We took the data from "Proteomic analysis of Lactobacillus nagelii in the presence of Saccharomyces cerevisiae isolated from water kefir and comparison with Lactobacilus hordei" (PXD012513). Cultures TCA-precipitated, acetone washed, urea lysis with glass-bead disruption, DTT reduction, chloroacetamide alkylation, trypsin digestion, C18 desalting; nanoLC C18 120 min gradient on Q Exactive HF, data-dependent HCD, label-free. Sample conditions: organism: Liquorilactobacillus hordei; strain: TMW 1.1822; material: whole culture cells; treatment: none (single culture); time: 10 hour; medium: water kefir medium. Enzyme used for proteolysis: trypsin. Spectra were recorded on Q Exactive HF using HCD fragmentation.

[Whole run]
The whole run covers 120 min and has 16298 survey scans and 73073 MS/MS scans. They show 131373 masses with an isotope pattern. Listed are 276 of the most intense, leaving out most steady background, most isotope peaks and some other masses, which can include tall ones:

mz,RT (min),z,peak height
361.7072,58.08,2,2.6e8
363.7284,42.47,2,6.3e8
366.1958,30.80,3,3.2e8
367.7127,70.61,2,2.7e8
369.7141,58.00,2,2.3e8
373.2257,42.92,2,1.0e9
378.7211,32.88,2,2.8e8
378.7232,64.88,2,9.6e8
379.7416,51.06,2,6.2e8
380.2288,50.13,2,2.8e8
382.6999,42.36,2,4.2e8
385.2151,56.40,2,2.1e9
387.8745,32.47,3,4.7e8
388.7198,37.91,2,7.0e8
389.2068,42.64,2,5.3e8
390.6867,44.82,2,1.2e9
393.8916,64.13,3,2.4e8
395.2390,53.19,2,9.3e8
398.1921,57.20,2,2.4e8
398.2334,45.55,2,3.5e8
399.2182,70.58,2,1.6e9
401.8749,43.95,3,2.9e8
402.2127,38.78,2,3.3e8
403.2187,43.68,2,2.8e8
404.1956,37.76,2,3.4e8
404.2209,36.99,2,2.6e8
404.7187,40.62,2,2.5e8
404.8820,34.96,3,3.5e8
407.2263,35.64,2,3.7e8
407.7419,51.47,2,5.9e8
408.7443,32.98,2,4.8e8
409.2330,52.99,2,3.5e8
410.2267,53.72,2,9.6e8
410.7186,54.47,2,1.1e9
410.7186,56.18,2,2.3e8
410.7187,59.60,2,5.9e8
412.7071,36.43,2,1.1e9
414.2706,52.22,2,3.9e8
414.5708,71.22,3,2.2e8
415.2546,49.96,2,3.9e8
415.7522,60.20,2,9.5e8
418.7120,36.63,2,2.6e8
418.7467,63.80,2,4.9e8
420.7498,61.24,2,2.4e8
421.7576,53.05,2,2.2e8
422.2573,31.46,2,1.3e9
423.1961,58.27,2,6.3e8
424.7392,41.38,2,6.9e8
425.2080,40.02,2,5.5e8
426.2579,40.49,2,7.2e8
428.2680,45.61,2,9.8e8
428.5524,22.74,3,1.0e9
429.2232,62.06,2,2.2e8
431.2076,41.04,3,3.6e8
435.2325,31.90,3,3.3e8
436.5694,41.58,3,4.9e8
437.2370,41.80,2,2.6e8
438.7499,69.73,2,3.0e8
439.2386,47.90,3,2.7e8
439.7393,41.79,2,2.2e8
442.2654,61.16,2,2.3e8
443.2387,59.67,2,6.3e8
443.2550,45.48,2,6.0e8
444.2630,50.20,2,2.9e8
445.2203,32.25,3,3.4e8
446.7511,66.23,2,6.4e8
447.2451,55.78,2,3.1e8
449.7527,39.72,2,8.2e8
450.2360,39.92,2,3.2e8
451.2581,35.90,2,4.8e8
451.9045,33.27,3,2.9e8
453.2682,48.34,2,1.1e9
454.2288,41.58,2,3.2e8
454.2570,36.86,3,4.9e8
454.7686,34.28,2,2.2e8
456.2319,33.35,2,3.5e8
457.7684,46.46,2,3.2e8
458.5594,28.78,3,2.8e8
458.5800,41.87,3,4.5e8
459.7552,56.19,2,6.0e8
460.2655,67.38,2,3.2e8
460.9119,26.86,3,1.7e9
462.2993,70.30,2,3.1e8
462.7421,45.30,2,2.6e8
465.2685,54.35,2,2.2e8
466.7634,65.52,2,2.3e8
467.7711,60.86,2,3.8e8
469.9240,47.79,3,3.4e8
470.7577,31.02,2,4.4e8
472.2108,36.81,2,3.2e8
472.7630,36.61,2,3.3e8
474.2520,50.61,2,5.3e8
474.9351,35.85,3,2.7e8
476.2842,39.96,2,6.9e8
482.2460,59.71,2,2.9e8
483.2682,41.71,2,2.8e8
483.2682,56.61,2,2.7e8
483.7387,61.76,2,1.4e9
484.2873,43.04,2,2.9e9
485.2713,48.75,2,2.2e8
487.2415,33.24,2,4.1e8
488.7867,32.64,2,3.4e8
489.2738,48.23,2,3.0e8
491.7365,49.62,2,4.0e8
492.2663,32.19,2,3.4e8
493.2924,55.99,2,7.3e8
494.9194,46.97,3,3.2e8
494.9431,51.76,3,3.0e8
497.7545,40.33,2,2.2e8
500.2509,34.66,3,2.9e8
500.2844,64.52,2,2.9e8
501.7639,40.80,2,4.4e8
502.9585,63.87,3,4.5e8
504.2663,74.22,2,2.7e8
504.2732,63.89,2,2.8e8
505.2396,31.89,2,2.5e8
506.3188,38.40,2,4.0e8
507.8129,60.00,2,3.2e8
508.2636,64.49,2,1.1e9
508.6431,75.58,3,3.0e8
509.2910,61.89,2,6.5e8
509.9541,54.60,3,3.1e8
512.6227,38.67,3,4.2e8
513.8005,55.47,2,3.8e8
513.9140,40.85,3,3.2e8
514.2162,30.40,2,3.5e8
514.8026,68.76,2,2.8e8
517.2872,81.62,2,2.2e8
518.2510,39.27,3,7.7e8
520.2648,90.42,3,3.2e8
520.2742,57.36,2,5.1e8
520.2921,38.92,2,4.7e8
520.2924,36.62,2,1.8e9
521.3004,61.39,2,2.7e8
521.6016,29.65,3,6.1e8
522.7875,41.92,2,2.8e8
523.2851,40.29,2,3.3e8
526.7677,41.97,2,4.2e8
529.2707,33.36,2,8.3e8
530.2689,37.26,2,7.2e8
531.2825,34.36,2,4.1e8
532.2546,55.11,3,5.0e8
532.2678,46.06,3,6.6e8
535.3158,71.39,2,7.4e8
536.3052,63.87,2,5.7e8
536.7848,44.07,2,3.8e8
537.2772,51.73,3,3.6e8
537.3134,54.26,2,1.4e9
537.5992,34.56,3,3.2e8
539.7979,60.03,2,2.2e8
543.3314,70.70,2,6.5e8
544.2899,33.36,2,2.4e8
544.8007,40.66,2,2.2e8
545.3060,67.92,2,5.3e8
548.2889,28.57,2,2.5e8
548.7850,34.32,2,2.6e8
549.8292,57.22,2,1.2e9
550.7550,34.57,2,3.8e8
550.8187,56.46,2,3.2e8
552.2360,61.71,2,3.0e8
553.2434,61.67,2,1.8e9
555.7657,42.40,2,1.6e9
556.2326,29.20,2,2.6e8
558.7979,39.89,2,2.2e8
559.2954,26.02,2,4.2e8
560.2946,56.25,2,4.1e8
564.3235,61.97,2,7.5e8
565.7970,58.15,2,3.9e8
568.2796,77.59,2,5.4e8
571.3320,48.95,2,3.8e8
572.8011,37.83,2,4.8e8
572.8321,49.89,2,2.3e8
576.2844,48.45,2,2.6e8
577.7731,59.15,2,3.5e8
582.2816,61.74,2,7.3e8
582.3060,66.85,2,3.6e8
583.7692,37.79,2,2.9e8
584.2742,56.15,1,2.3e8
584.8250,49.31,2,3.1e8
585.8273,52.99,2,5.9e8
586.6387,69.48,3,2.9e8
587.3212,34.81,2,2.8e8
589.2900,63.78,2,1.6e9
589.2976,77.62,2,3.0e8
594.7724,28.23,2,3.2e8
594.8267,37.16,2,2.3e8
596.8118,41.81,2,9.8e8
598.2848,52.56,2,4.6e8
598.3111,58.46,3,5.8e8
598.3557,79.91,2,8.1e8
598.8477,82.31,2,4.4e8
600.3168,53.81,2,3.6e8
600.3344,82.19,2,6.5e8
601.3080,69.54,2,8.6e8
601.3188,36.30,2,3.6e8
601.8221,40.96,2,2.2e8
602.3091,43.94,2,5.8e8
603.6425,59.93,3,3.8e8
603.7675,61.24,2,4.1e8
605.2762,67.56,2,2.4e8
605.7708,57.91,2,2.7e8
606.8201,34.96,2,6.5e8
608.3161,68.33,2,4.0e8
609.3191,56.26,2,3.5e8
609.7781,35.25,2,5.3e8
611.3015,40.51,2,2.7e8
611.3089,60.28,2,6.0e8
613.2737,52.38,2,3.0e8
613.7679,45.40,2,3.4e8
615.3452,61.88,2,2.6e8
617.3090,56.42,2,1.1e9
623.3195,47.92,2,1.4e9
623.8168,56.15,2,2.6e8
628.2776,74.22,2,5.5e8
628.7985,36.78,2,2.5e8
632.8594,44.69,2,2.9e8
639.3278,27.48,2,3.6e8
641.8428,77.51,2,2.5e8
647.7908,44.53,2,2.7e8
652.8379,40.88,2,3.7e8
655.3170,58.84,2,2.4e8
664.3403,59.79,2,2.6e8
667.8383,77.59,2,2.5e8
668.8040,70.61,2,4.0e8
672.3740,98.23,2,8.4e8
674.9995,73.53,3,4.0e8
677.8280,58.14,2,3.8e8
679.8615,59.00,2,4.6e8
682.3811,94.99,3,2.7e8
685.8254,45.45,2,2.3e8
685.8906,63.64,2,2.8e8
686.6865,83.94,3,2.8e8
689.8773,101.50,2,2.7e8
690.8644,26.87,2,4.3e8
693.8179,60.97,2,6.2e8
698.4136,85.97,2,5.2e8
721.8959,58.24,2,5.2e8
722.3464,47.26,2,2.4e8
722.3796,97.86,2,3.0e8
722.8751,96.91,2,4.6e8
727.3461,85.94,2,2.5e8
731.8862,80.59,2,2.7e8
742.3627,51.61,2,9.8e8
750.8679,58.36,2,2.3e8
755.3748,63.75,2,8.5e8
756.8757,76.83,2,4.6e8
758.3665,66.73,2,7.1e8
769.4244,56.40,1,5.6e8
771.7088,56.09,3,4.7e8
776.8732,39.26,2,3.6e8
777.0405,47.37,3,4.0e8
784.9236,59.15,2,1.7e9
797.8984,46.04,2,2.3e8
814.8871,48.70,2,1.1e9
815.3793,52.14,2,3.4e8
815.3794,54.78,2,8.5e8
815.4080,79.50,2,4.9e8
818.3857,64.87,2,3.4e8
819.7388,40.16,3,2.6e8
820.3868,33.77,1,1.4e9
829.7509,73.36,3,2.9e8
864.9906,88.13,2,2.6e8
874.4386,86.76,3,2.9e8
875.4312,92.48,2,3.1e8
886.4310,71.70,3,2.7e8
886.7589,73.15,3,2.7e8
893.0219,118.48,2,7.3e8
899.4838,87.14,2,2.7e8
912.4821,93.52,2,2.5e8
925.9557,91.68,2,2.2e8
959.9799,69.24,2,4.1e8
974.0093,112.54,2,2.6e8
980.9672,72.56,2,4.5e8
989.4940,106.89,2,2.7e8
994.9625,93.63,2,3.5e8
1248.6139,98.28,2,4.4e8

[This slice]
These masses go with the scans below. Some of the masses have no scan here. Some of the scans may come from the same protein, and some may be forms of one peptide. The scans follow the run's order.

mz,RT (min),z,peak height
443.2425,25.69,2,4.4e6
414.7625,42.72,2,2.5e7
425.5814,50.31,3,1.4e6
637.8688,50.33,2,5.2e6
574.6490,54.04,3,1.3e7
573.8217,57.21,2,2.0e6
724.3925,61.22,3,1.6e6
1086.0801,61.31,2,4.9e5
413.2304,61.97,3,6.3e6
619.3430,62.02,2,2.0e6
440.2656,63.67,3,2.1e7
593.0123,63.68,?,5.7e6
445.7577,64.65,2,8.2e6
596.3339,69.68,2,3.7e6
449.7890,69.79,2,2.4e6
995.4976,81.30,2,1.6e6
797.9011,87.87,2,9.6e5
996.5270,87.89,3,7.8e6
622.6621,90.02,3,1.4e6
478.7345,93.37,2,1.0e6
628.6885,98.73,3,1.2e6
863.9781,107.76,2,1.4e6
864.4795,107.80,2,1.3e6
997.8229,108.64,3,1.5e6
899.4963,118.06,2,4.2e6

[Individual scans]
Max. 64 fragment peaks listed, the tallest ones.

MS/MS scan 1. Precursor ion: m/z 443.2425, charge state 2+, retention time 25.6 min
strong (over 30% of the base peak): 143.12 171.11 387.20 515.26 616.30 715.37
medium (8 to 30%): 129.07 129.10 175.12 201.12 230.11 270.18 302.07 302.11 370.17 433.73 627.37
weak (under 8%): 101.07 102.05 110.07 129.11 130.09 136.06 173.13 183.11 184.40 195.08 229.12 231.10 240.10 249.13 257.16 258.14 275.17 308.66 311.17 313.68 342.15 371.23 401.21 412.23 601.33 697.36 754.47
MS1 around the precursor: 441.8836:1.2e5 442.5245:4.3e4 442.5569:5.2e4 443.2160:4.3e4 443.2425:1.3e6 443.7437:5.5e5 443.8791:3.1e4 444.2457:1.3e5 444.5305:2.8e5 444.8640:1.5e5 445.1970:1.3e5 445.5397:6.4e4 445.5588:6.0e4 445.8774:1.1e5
Best match: AVVTQPDR
Probability correct: 0.99
Protein: Methionyl-tRNA formyltransferase (fmt, A0A3Q8CXT0, Liquorilactobacillus hordei)
Assigned peaks: [(143.12, "a2"), (715.37, "y6"), (616.30, "y5"), (171.11, "b2"), (387.20, "y3"), (515.26, "y4"), (175.12, "y1"), (201.12, "int VT"), (270.18, "b3"), (370.17, "y3-NH3"), (230.11, "int TQ"), (173.13, "int VT-CO"), (249.13, "y4-H2O++"), (697.36, "y6-H2O"), (308.66, "y5++"), (371.23, "b4"), (101.07, "imm(Q)"), (129.11, "imm(R)"), (183.11, "int VT-H2O")]

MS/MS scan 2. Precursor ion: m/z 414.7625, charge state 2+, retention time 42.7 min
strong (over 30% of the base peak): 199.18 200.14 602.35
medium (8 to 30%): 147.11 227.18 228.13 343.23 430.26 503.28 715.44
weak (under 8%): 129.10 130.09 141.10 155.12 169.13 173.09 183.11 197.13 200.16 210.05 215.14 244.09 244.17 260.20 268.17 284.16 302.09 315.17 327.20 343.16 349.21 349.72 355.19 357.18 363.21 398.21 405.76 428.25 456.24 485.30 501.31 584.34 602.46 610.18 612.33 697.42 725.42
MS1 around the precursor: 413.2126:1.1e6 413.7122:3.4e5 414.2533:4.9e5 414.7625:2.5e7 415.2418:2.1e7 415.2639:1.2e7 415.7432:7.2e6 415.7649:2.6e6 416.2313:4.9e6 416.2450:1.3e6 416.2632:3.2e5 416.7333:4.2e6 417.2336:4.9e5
Best match: ILTASPVK
Probability correct: 0.99
Protein: Methionyl-tRNA formyltransferase (fmt, A0A3Q8CXT0, Liquorilactobacillus hordei)
Assigned peaks: [(602.35, "y6"), (199.18, "a2"), (715.44, "y7"), (343.23, "y3"), (227.18, "b2"), (430.26, "y4"), (147.11, "y1"), (501.31, "y5"), (697.42, "y7-H2O"), (405.76, "parent-H2O++"), (129.10, "y1-H2O"), (584.34, "y6-H2O"), (357.18, "int TASP"), (130.09, "y1-NH3"), (197.13, "int PV"), (215.14, "int LT"), (169.13, "int PV-CO"), (284.16, "int SPV"), (349.21, "y7-H2O++"), (173.09, "int TA")]

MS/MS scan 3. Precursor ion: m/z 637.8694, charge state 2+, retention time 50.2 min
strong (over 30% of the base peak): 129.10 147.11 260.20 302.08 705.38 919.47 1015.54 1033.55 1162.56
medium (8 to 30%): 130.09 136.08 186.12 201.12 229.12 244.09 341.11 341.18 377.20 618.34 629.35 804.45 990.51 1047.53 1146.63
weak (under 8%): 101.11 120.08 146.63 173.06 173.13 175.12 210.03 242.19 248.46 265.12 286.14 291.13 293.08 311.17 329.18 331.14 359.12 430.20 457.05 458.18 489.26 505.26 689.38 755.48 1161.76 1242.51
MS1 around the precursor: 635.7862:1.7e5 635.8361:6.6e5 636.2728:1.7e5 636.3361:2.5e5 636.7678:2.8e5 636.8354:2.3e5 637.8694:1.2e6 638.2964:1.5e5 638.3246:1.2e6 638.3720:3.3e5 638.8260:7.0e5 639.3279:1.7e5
Best match: KLGSTVTVNDLK
Probability correct: 0.99
Protein: UDP-N-acetylmuramoylalanine--D-glutamate ligase (murD, A0A3Q8CKH5, Liquorilactobacillus hordei)
Assigned peaks: [(129.10, "y1-H2O"), (1033.55, "y10"), (260.20, "y2"), (147.11, "y1"), (1015.54, "b10"), (1146.63, "y11"), (629.35, "parent-NH3++"), (130.09, "y1-NH3"), (242.19, "b2"), (689.38, "y6"), (489.26, "y4"), (101.11, "a1")]

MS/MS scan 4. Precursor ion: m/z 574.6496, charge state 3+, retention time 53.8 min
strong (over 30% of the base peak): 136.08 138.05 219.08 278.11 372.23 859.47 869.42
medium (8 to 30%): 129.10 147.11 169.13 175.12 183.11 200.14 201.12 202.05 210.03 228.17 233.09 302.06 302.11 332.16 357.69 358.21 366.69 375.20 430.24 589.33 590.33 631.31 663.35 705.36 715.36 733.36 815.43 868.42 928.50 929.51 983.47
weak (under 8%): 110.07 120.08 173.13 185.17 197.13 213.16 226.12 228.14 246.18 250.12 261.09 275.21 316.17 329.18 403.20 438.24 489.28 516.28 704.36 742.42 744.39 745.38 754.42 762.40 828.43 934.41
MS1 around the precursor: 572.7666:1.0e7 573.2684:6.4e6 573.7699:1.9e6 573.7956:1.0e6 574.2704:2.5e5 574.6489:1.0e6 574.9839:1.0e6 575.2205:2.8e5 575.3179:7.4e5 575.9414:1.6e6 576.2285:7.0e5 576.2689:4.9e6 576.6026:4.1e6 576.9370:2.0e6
Best match: QVAVNHTIPVYQPQK
Probability correct: 0.55
Protein: Methionyl-tRNA formyltransferase (fmt, A0A3Q8CXT0, Liquorilactobacillus hordei), if the peptide is right
Assigned peaks: [(136.08, "imm(Y)"), (859.47, "y7"), (372.23, "y3"), (366.69, "b7-H2O++"), (129.10, "y1-H2O"), (200.14, "a2"), (663.35, "y5"), (430.24, "y7++"), (733.36, "b7-NH3"), (147.11, "y1"), (110.07, "imm(H)"), (228.14, "b2"), (316.17, "b6-H2O++"), (745.38, "y6-NH3")]
Apparently also in the isolation window: AM[Oxidation]IALDGTPNK, 2+, precursor 573.80. Ions: b2 219.08, b3 332.16, y3 358.21, b4 403.20, y5 516.28, y6 631.31, y7 744.39, y8 815.43

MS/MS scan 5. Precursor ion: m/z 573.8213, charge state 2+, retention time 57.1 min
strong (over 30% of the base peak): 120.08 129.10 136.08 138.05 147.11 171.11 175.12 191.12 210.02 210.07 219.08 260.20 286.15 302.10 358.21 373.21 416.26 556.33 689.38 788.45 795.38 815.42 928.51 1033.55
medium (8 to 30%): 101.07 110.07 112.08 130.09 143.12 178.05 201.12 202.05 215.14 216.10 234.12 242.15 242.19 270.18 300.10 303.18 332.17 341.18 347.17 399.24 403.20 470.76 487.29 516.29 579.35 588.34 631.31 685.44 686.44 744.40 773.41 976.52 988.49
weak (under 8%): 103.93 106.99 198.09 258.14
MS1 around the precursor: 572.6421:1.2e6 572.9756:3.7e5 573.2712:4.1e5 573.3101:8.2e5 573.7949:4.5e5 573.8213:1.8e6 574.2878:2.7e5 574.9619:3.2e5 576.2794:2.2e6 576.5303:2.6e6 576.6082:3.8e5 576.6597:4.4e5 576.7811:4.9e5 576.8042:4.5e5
Relative to scan 3, this peptide measures about 128.10 Da lighter. The peaks in common include scan 3's y1, y2, y6 and y10.
Best match: LGSTVTVNDLK
Probability correct: 0.99
Protein: UDP-N-acetylmuramoylalanine--D-glutamate ligase (murD, A0A3Q8CKH5, Liquorilactobacillus hordei)
Assigned peaks: [(689.38, "y6"), (1033.55, "y10"), (788.45, "y7"), (260.20, "y2"), (129.10, "y1-H2O"), (171.11, "b2"), (147.11, "y1"), (588.34, "y5"), (242.19, "y2-H2O"), (130.09, "y1-NH3"), (143.12, "a2"), (341.18, "b4-H2O"), (976.52, "y9"), (258.14, "b3")]
Apparently also in the isolation window: AM[Oxidation]IALDGTPNK, 2+, precursor 573.80. Ions: b2 219.08, b3 332.17, y3 358.21, b4 403.20, b5 516.29, y6 631.31, y8 815.42, y9 928.51

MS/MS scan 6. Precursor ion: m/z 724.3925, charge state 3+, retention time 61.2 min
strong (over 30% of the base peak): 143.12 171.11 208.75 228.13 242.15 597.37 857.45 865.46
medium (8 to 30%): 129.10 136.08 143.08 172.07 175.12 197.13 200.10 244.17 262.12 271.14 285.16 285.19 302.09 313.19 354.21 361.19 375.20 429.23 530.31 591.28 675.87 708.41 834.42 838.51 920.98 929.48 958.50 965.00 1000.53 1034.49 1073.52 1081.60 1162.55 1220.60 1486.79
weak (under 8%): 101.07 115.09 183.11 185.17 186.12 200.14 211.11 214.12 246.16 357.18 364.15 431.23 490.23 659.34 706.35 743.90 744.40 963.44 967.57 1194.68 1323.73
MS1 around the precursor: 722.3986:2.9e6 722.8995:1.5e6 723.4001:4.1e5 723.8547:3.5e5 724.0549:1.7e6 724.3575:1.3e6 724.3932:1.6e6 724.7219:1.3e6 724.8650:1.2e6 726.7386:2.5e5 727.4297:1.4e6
Best match: VAAAQGSVYEINEIQPAGKPK with an M+1 precursor
Probability correct: 0.99
Protein: Methionyl-tRNA formyltransferase (fmt, A0A3Q8CXT0, Liquorilactobacillus hordei)
Assigned peaks: [(171.11, "b2"), (228.13, "int IN"), (597.37, "y6"), (242.15, "b3"), (143.12, "a2"), (865.46, "y16++"), (244.17, "y2"), (313.19, "b4"), (1081.60, "y10"), (1000.53, "y19++"), (354.21, "int PAGK"), (929.48, "y17++"), (708.41, "y7-NH3"), (143.08, "int AA"), (1486.79, "y13"), (920.98, "y17-NH3++"), (965.00, "y18++"), (838.51, "y8"), (285.19, "a4"), (200.10, "int AQ"), (129.10, "y1-H2O"), (136.08, "imm(Y)"), (271.14, "int AAQ"), (186.12, "int GK"), (101.07, "imm(Q)"), (1323.73, "y12"), (1194.68, "y11"), (115.09, "int AA-CO"), (744.40, "y13++ iso1"), (214.12, "int AAA"), (743.90, "y13++"), (200.14, "int IN-CO")]

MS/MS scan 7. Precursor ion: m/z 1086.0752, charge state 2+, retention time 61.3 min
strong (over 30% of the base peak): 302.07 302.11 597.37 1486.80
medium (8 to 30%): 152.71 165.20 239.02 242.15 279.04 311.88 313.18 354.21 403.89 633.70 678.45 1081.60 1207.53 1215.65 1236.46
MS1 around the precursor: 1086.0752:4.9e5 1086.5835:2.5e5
Best match: VAAAQGSVYEINEIQPAGKPK with an M+1 precursor
Probability correct: 0.85
Not ruled out: VAAAQ[Deamidated]GSVYEINEIQPAGKPK [0.05]
Protein: Methionyl-tRNA formyltransferase (fmt, A0A3Q8CXT0, Liquorilactobacillus hordei)
Assigned peaks for the first candidate: [(597.37, "y6"), (1486.80, "y13"), (354.21, "int PAGK"), (1081.60, "y10"), (242.15, "b3"), (313.18, "b4")]

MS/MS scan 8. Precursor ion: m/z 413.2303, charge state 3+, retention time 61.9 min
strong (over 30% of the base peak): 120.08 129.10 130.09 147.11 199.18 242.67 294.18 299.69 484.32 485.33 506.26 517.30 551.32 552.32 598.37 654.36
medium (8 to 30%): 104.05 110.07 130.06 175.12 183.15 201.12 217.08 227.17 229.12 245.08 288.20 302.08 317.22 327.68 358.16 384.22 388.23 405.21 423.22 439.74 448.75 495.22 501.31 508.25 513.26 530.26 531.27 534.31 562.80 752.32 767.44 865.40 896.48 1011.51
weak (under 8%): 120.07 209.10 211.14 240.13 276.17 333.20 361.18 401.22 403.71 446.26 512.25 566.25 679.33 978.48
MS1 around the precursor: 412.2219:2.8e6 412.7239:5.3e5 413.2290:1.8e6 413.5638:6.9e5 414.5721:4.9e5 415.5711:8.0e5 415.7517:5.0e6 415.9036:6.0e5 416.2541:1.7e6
Best match: ILDELHAEGIK
Probability correct: 0.99
Protein: UDP-N-acetylmuramoylalanine--D-glutamate ligase (murD, A0A3Q8CKH5, Liquorilactobacillus hordei)
Assigned peaks: [(129.10, "y1-H2O"), (199.18, "a2"), (147.11, "y1"), (506.26, "y9++"), (130.09, "y1-NH3"), (654.36, "y6"), (517.30, "y5"), (327.68, "y6++"), (562.80, "y10++"), (110.07, "imm(H)"), (384.22, "y7++"), (358.16, "int LDE"), (767.44, "y7"), (448.75, "y8++"), (439.74, "y8-H2O++"), (317.22, "y3"), (1011.51, "y9"), (227.17, "b2"), (896.48, "y8"), (495.22, "int DELH"), (446.26, "y4"), (978.48, "b9")]

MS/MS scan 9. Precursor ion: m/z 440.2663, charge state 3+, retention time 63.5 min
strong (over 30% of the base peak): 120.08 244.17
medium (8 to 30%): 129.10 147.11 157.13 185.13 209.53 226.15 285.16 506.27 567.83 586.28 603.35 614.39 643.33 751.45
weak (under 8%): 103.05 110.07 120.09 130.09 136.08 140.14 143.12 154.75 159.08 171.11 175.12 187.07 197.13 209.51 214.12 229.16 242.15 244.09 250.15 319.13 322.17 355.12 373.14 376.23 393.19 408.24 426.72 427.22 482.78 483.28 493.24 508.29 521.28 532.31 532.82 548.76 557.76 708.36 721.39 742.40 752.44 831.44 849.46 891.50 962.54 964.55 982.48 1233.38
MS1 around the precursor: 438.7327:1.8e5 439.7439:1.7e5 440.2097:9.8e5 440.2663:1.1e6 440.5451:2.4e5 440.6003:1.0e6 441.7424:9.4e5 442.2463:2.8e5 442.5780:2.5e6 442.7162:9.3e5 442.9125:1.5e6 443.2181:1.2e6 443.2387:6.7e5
Best match: IAAVNVHGSLLPK
Probability correct: 0.99
Protein: Methionyl-tRNA formyltransferase (fmt, A0A3Q8CXT0, Liquorilactobacillus hordei)
Assigned peaks: [(244.17, "y2"), (157.13, "a2"), (751.45, "y7"), (185.13, "b2"), (129.10, "y1-H2O"), (285.16, "int AVN"), (147.11, "y1"), (226.15, "y2-H2O"), (614.39, "y6"), (603.35, "y12++"), (567.83, "y11++"), (110.07, "imm(H)"), (962.54, "b10"), (482.78, "y9++"), (964.55, "y9"), (130.09, "y1-NH3"), (376.23, "y7++"), (532.31, "y10++"), (849.46, "b9"), (242.15, "int AAV"), (831.44, "b9-H2O")]

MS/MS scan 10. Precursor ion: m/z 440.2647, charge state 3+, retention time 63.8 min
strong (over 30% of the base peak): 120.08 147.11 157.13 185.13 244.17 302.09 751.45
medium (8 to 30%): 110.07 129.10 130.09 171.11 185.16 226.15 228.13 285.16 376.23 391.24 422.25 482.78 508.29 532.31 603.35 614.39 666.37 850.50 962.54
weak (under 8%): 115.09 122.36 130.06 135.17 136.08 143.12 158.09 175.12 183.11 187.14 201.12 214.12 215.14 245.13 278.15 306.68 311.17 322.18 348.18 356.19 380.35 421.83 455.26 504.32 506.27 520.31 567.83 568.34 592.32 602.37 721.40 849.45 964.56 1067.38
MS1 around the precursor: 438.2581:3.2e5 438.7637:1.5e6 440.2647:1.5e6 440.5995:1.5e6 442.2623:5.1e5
Same precursor as scan 9 and at about the same time. Recurring here: scan 9's y6, y7, y7++, y9, y9++, y10++, y11++ and y12++.
Best match: IAAVNVHGSLLPK
Probability correct: 0.99
Protein: Methionyl-tRNA formyltransferase (fmt, A0A3Q8CXT0, Liquorilactobacillus hordei)
Assigned peaks: [(244.17, "y2"), (157.13, "a2"), (751.45, "y7"), (185.13, "b2"), (147.11, "y1"), (129.10, "y1-H2O"), (285.16, "int AVN"), (614.39, "y6"), (603.35, "y12++"), (482.78, "y9++"), (376.23, "y7++"), (962.54, "b10"), (532.31, "y10++"), (130.09, "y1-NH3"), (226.15, "y2-H2O"), (171.11, "int AV"), (110.07, "imm(H)"), (850.50, "y8"), (214.12, "int VN"), (849.45, "b9"), (143.12, "int AV-CO"), (964.56, "y9"), (356.19, "int AAVN"), (567.83, "y11++"), (201.12, "int SL"), (568.34, "b6"), (183.11, "int SL-H2O")]

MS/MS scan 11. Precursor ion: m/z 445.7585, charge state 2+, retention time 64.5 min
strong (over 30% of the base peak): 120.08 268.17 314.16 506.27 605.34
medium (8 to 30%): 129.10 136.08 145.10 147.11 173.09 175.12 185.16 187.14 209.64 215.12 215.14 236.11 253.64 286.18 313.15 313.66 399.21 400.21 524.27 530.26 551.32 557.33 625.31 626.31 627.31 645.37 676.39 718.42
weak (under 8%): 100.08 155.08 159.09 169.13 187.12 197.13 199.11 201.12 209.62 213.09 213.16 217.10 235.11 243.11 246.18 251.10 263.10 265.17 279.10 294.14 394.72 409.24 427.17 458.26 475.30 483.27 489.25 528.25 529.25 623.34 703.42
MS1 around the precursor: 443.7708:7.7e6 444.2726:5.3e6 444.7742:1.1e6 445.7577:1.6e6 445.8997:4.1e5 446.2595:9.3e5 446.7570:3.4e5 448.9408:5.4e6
Best match: ATIVPFSR
Probability correct: 0.95
Protein: UDP-N-acetylmuramoylalanine--D-glutamate ligase (murD, A0A3Q8CKH5, Liquorilactobacillus hordei)
Assigned peaks: [(506.27, "y4"), (268.17, "b3-H2O"), (120.08, "imm(F)"), (605.34, "y5"), (718.42, "y6"), (175.12, "y1"), (253.64, "y4++"), (173.09, "b2"), (286.18, "b3"), (145.10, "a2"), (489.25, "y4-NH3"), (155.08, "b2-H2O")]

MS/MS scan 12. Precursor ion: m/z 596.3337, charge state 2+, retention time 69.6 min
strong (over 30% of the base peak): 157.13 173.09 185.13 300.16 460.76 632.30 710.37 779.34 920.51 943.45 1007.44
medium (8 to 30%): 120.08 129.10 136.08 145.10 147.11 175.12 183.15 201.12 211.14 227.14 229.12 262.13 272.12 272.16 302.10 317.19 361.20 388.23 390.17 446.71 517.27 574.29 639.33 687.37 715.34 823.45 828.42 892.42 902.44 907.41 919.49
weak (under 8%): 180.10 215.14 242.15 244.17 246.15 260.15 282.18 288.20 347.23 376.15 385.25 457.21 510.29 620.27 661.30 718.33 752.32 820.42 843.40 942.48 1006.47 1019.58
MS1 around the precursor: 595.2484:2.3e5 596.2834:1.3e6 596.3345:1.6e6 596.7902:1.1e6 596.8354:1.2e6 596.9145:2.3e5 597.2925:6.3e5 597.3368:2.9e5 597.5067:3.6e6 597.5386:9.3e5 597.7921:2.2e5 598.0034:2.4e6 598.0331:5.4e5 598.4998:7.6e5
Best match: TAVPIAYEISK
Probability correct: 0.99
Protein: UDP-N-acetylmuramoylalanine--D-glutamate ligase (murD, A0A3Q8CKH5, Liquorilactobacillus hordei)
Assigned peaks: [(920.51, "y8"), (173.09, "b2"), (460.76, "y8++"), (710.37, "y6"), (145.10, "a2"), (272.16, "b3"), (574.29, "int PIAYE"), (823.45, "y7"), (129.10, "y1-H2O"), (639.33, "y5"), (687.37, "int PIAYEI"), (136.08, "imm(Y)"), (147.11, "y1"), (282.18, "int PIA"), (244.17, "a3"), (1019.58, "y9"), (510.29, "y9++"), (347.23, "y3")]

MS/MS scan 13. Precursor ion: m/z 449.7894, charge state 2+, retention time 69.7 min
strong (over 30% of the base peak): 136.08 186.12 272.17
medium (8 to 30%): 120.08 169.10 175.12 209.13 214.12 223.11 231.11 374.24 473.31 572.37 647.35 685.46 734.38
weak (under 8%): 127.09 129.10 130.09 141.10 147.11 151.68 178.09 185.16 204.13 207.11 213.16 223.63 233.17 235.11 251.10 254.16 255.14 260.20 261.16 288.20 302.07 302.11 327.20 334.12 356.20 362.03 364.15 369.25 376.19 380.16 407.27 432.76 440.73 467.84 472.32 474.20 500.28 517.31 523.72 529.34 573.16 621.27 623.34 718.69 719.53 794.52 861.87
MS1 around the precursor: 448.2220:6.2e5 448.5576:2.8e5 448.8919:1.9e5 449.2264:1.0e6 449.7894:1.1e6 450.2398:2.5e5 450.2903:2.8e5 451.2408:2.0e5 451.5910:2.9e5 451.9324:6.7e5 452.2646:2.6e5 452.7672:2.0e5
Best match: NVLVVGLGK
Probability correct: 0.99
Protein: UDP-N-acetylmuramoylalanine--D-glutamate ligase (murD, A0A3Q8CKH5, Liquorilactobacillus hordei)
Assigned peaks: [(186.12, "a2"), (685.46, "y7"), (214.12, "b2"), (572.37, "y6"), (473.31, "y5"), (374.24, "y4"), (129.10, "y1-H2O"), (147.11, "y1"), (327.20, "b3"), (130.09, "y1-NH3"), (369.25, "int LVVG"), (204.13, "y2")]

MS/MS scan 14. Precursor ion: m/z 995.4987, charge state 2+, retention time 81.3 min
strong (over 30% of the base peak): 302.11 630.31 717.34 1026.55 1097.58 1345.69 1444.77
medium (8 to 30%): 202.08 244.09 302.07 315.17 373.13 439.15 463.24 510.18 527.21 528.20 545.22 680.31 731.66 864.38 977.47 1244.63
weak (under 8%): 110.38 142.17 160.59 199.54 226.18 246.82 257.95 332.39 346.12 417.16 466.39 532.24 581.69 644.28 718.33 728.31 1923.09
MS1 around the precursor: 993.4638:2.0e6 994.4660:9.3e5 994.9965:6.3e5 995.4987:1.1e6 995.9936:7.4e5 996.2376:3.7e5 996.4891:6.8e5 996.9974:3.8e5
Best match: QDETAVTFAPVISPEQEK with an M+1 precursor
Probability correct: 0.99
Protein: Methionyl-tRNA formyltransferase (fmt, A0A3Q8CXT0, Liquorilactobacillus hordei)
Assigned peaks: [(1026.55, "y9"), (1345.69, "y12"), (1097.58, "y10"), (630.31, "y5"), (717.34, "y6"), (1444.77, "y13"), (1244.63, "y11"), (527.21, "b5-H2O"), (373.13, "b3"), (545.22, "b5"), (244.09, "b2"), (528.20, "b5-NH3"), (417.16, "int DETA"), (644.28, "b6"), (728.31, "b7-NH3"), (346.12, "int DET")]

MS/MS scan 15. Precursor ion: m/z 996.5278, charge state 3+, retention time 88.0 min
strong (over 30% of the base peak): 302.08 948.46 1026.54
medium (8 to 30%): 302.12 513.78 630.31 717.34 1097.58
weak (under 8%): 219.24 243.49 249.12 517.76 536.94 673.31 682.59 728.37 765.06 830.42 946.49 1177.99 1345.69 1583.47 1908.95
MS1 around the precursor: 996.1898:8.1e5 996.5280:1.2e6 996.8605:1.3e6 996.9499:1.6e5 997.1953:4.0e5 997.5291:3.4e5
Best match: IISGEVTGIKQDETAVTFAPVISPEQEK with an M+1 precursor
Probability correct: 0.60
Protein: Methionyl-tRNA formyltransferase (fmt, A0A3Q8CXT0, Liquorilactobacillus hordei), if the peptide is right
Assigned peaks: [(1026.54, "y9"), (717.34, "y6"), (630.31, "y5"), (1097.58, "y10"), (513.78, "y9++"), (1345.69, "y12"), (830.42, "y7"), (249.12, "int TF")]

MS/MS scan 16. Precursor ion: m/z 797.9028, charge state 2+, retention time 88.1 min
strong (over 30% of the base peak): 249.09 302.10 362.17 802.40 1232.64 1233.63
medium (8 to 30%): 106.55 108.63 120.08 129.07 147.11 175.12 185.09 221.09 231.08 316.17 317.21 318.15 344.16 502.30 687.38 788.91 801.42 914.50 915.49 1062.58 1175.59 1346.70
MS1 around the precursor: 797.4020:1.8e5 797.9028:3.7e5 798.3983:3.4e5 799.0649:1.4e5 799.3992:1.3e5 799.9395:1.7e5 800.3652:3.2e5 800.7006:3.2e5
Best match: M[Oxidation]TIGNFLN[Deamidated]GQGQGIK
Probability correct: 0.80
Not ruled out: M[Oxidation]TIGNFLNGQGQGIK with an M+1 precursor [0.10]; M[Oxidation]TIGN[Deamidated]FLNGQGQGIK [0.05]
Protein: Methionyl-tRNA formyltransferase (fmt, A0A3Q8CXT0, Liquorilactobacillus hordei)
Assigned peaks for the first candidate: [(249.09, "b2"), (1233.63, "y12"), (802.40, "y8"), (362.17, "b3"), (502.30, "y5"), (147.11, "y1"), (687.38, "y7"), (221.09, "a2"), (915.49, "y9"), (344.16, "b3-H2O"), (317.21, "y3"), (1346.70, "y13"), (231.08, "b2-H2O"), (185.09, "b2-CH4SO"), (120.08, "imm(F)")]

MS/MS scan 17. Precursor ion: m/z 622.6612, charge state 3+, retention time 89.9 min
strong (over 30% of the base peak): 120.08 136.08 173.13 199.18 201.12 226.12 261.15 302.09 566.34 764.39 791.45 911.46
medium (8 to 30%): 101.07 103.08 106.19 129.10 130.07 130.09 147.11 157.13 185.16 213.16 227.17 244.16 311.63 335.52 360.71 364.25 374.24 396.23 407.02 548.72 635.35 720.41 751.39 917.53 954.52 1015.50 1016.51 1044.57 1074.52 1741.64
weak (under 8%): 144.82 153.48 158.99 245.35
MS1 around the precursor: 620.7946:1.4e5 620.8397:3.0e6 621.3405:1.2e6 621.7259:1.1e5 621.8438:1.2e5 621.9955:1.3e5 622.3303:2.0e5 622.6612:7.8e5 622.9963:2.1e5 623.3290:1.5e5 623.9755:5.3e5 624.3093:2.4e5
Best match: ALRPQPGAYFENFLNK with an M+1 precursor
Probability correct: 0.99
Protein: Methionyl-tRNA formyltransferase (fmt, A0A3Q8CXT0, Liquorilactobacillus hordei)
Assigned peaks: [(136.08, "imm(Y)"), (791.45, "b8"), (120.08, "imm(F)"), (566.34, "b5"), (764.39, "y6"), (911.46, "y7"), (226.12, "int PQ"), (261.15, "y2"), (396.23, "b8++"), (635.35, "y5"), (360.71, "b7++"), (147.11, "y1"), (129.10, "y1-H2O"), (374.24, "y3"), (954.52, "b9"), (720.41, "b7"), (1074.52, "y8"), (130.09, "y1-NH3"), (101.07, "imm(Q)"), (157.13, "a2")]

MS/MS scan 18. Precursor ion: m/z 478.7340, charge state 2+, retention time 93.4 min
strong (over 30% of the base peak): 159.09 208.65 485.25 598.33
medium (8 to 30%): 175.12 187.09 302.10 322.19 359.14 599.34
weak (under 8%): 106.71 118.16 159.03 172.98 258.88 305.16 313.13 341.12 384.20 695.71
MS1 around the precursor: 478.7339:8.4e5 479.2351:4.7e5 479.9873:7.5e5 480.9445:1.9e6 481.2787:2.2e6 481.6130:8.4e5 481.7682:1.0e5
Best match: DGWLYFR
Probability correct: 0.99
Protein: UDP-N-acetylmuramoylalanine--D-glutamate ligase (murD, A0A3Q8CKH5, Liquorilactobacillus hordei)
Assigned peaks: [(159.09, "imm(W)"), (598.33, "y4"), (485.25, "y3"), (359.14, "b3"), (175.12, "y1"), (322.19, "y2"), (341.12, "b3-H2O"), (384.20, "y5-NH3++"), (305.16, "y2-NH3")]

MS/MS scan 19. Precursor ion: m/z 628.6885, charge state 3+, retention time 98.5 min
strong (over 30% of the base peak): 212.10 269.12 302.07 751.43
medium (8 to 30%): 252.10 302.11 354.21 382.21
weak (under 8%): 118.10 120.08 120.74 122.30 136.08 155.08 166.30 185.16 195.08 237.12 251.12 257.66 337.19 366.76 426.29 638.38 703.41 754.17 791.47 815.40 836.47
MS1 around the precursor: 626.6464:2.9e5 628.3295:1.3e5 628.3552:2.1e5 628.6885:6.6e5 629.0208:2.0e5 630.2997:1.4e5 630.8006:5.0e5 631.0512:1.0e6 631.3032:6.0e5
Best match: NPGIPYSNVLIAEALRR with an M+1 precursor
Probability correct: 0.60
Protein: UDP-N-acetylmuramoylalanine--D-glutamate ligase (murD, A0A3Q8CKH5, Liquorilactobacillus hordei), if the peptide is right
Assigned peaks: [(751.43, "y13++"), (212.10, "b2"), (269.12, "b3"), (252.10, "b3-NH3"), (382.21, "b4"), (354.21, "a4"), (155.08, "int PG"), (195.08, "b2-NH3"), (836.47, "y15++"), (251.12, "b3-H2O"), (136.08, "imm(Y)"), (426.29, "y3-H2O")]

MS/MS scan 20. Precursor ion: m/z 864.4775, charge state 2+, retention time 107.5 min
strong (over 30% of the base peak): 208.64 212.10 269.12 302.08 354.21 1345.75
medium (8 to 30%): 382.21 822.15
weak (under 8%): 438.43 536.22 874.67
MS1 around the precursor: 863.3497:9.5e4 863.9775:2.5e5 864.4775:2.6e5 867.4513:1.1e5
Best match: NPGIPYSNVLIAEALR with an M+1 precursor
Probability correct: 0.60
Protein: UDP-N-acetylmuramoylalanine--D-glutamate ligase (murD, A0A3Q8CKH5, Liquorilactobacillus hordei), if the peptide is right
Assigned peaks: [(1345.75, "y12"), (269.12, "b3"), (212.10, "b2"), (354.21, "a4"), (382.21, "b4")]

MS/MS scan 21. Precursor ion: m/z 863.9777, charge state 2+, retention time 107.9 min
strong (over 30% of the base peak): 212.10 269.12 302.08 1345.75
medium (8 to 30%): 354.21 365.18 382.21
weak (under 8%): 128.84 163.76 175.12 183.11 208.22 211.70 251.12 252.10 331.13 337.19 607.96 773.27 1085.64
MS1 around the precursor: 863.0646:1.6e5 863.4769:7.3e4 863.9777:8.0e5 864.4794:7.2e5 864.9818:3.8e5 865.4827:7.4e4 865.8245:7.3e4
Best match: NPGIPYSNVLIAEALR
Probability correct: 0.90
Protein: UDP-N-acetylmuramoylalanine--D-glutamate ligase (murD, A0A3Q8CKH5, Liquorilactobacillus hordei)
Assigned peaks: [(1345.75, "y12"), (269.12, "b3"), (212.10, "b2"), (354.21, "a4"), (382.21, "b4"), (365.18, "b4-NH3"), (251.12, "b3-H2O"), (175.12, "y1"), (1085.64, "y10"), (252.10, "b3-NH3")]

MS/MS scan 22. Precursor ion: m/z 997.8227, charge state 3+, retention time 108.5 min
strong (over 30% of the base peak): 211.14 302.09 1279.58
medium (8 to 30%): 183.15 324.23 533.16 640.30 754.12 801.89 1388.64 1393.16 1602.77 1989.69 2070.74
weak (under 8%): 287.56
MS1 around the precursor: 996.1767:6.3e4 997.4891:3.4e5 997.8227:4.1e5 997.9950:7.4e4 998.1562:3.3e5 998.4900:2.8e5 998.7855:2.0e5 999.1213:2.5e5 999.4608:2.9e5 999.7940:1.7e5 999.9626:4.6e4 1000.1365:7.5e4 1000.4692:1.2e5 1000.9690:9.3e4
Best match: KMDAGEMLAQAELPILPNDDNETIFSK with an M+1 precursor
Probability correct: 0.60
Protein: Methionyl-tRNA formyltransferase (fmt, A0A3Q8CXT0, Liquorilactobacillus hordei), if the peptide is right
Assigned peaks: [(1279.58, "y11"), (1388.64, "b13"), (640.30, "y11++"), (1602.77, "y14"), (801.89, "y14++")]

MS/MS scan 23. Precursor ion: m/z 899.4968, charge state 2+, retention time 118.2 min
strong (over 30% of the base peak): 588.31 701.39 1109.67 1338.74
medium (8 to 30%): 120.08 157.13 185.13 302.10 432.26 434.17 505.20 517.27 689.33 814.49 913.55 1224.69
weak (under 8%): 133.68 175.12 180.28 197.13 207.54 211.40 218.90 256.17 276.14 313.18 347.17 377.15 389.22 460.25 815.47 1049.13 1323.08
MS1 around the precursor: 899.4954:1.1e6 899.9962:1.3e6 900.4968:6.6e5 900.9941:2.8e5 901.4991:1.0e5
Best match: ALAGFNDPVVLLAGGLDR
Probability correct: 0.99
Protein: UDP-N-acetylmuramoylalanine--D-glutamate ligase (murD, A0A3Q8CKH5, Liquorilactobacillus hordei)
Assigned peaks: [(1109.67, "y11"), (588.31, "y6"), (1338.74, "b14"), (701.39, "y7"), (814.49, "y8"), (913.55, "y9"), (185.13, "b2"), (517.27, "y5"), (1224.69, "y12"), (689.33, "b7"), (434.17, "int GFND"), (432.26, "a5"), (157.13, "a2"), (120.08, "imm(F)"), (460.25, "b5"), (377.15, "int FND"), (175.12, "y1"), (313.18, "b4"), (276.14, "int AGF"), (256.17, "b3"), (389.22, "int LAGF")]

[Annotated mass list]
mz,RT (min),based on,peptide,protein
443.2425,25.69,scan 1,AVVTQPDR,fmt
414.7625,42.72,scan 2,ILTASPVK,fmt
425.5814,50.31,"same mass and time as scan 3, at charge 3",KLGSTVTVNDLK,murD
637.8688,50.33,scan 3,KLGSTVTVNDLK,murD
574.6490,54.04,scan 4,QVAVNHTIPVYQPQK (uncertain),"fmt, if the peptide is right"
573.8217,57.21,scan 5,LGSTVTVNDLK,murD
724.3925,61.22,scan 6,VAAAQGSVYEINEIQPAGKPK with an M+1 precursor,fmt
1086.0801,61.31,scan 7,VAAAQGSVYEINEIQPAGKPK with an M+1 precursor,fmt
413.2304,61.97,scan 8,ILDELHAEGIK,murD
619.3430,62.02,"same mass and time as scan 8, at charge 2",ILDELHAEGIK,murD
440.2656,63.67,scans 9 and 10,IAAVNVHGSLLPK,fmt
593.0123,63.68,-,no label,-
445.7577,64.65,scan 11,ATIVPFSR,murD
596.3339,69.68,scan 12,TAVPIAYEISK,murD
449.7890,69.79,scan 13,NVLVVGLGK,murD
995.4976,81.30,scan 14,QDETAVTFAPVISPEQEK with an M+1 precursor,fmt
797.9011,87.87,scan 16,M[Oxidation]TIGNFLN[Deamidated]GQGQGIK (modification uncertain),fmt
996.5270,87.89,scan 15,IISGEVTGIKQDETAVTFAPVISPEQEK with an M+1 precursor (uncertain),"fmt, if the peptide is right"
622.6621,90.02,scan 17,ALRPQPGAYFENFLNK with an M+1 precursor,fmt
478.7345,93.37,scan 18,DGWLYFR,murD
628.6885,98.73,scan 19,NPGIPYSNVLIAEALRR with an M+1 precursor (uncertain),"murD, if the peptide is right"
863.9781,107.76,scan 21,NPGIPYSNVLIAEALR,murD
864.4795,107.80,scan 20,NPGIPYSNVLIAEALR with an M+1 precursor (uncertain),"murD, if the peptide is right"
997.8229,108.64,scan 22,KMDAGEMLAQAELPILPNDDNETIFSK with an M+1 precursor (uncertain),"fmt, if the peptide is right"
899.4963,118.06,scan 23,ALAGFNDPVVLLAGGLDR,murD

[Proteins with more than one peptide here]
- Scans 1, 2, 6, 7, 9, 10, 14, 16 and 17: 7 peptides of Methionyl-tRNA formyltransferase (fmt, A0A3Q8CXT0, Liquorilactobacillus hordei). These scans cover residues 29-36, 43-50, 102-114, 194-211, 227-242 and 273-308 of its 317 residues. Scans 4, 15 and 22 may belong here too.
- Scans 3, 5, 8, 11, 12, 13, 18, 21 and 23: 9 peptides of UDP-N-acetylmuramoylalanine--D-glutamate ligase (murD, A0A3Q8CKH5, Liquorilactobacillus hordei). These scans cover residues 11-19, 30-41, 47-57, 77-92, 238-245, 257-263, 341-358 and 405-415 of its 455 residues. Scans 19 and 20 may belong here too.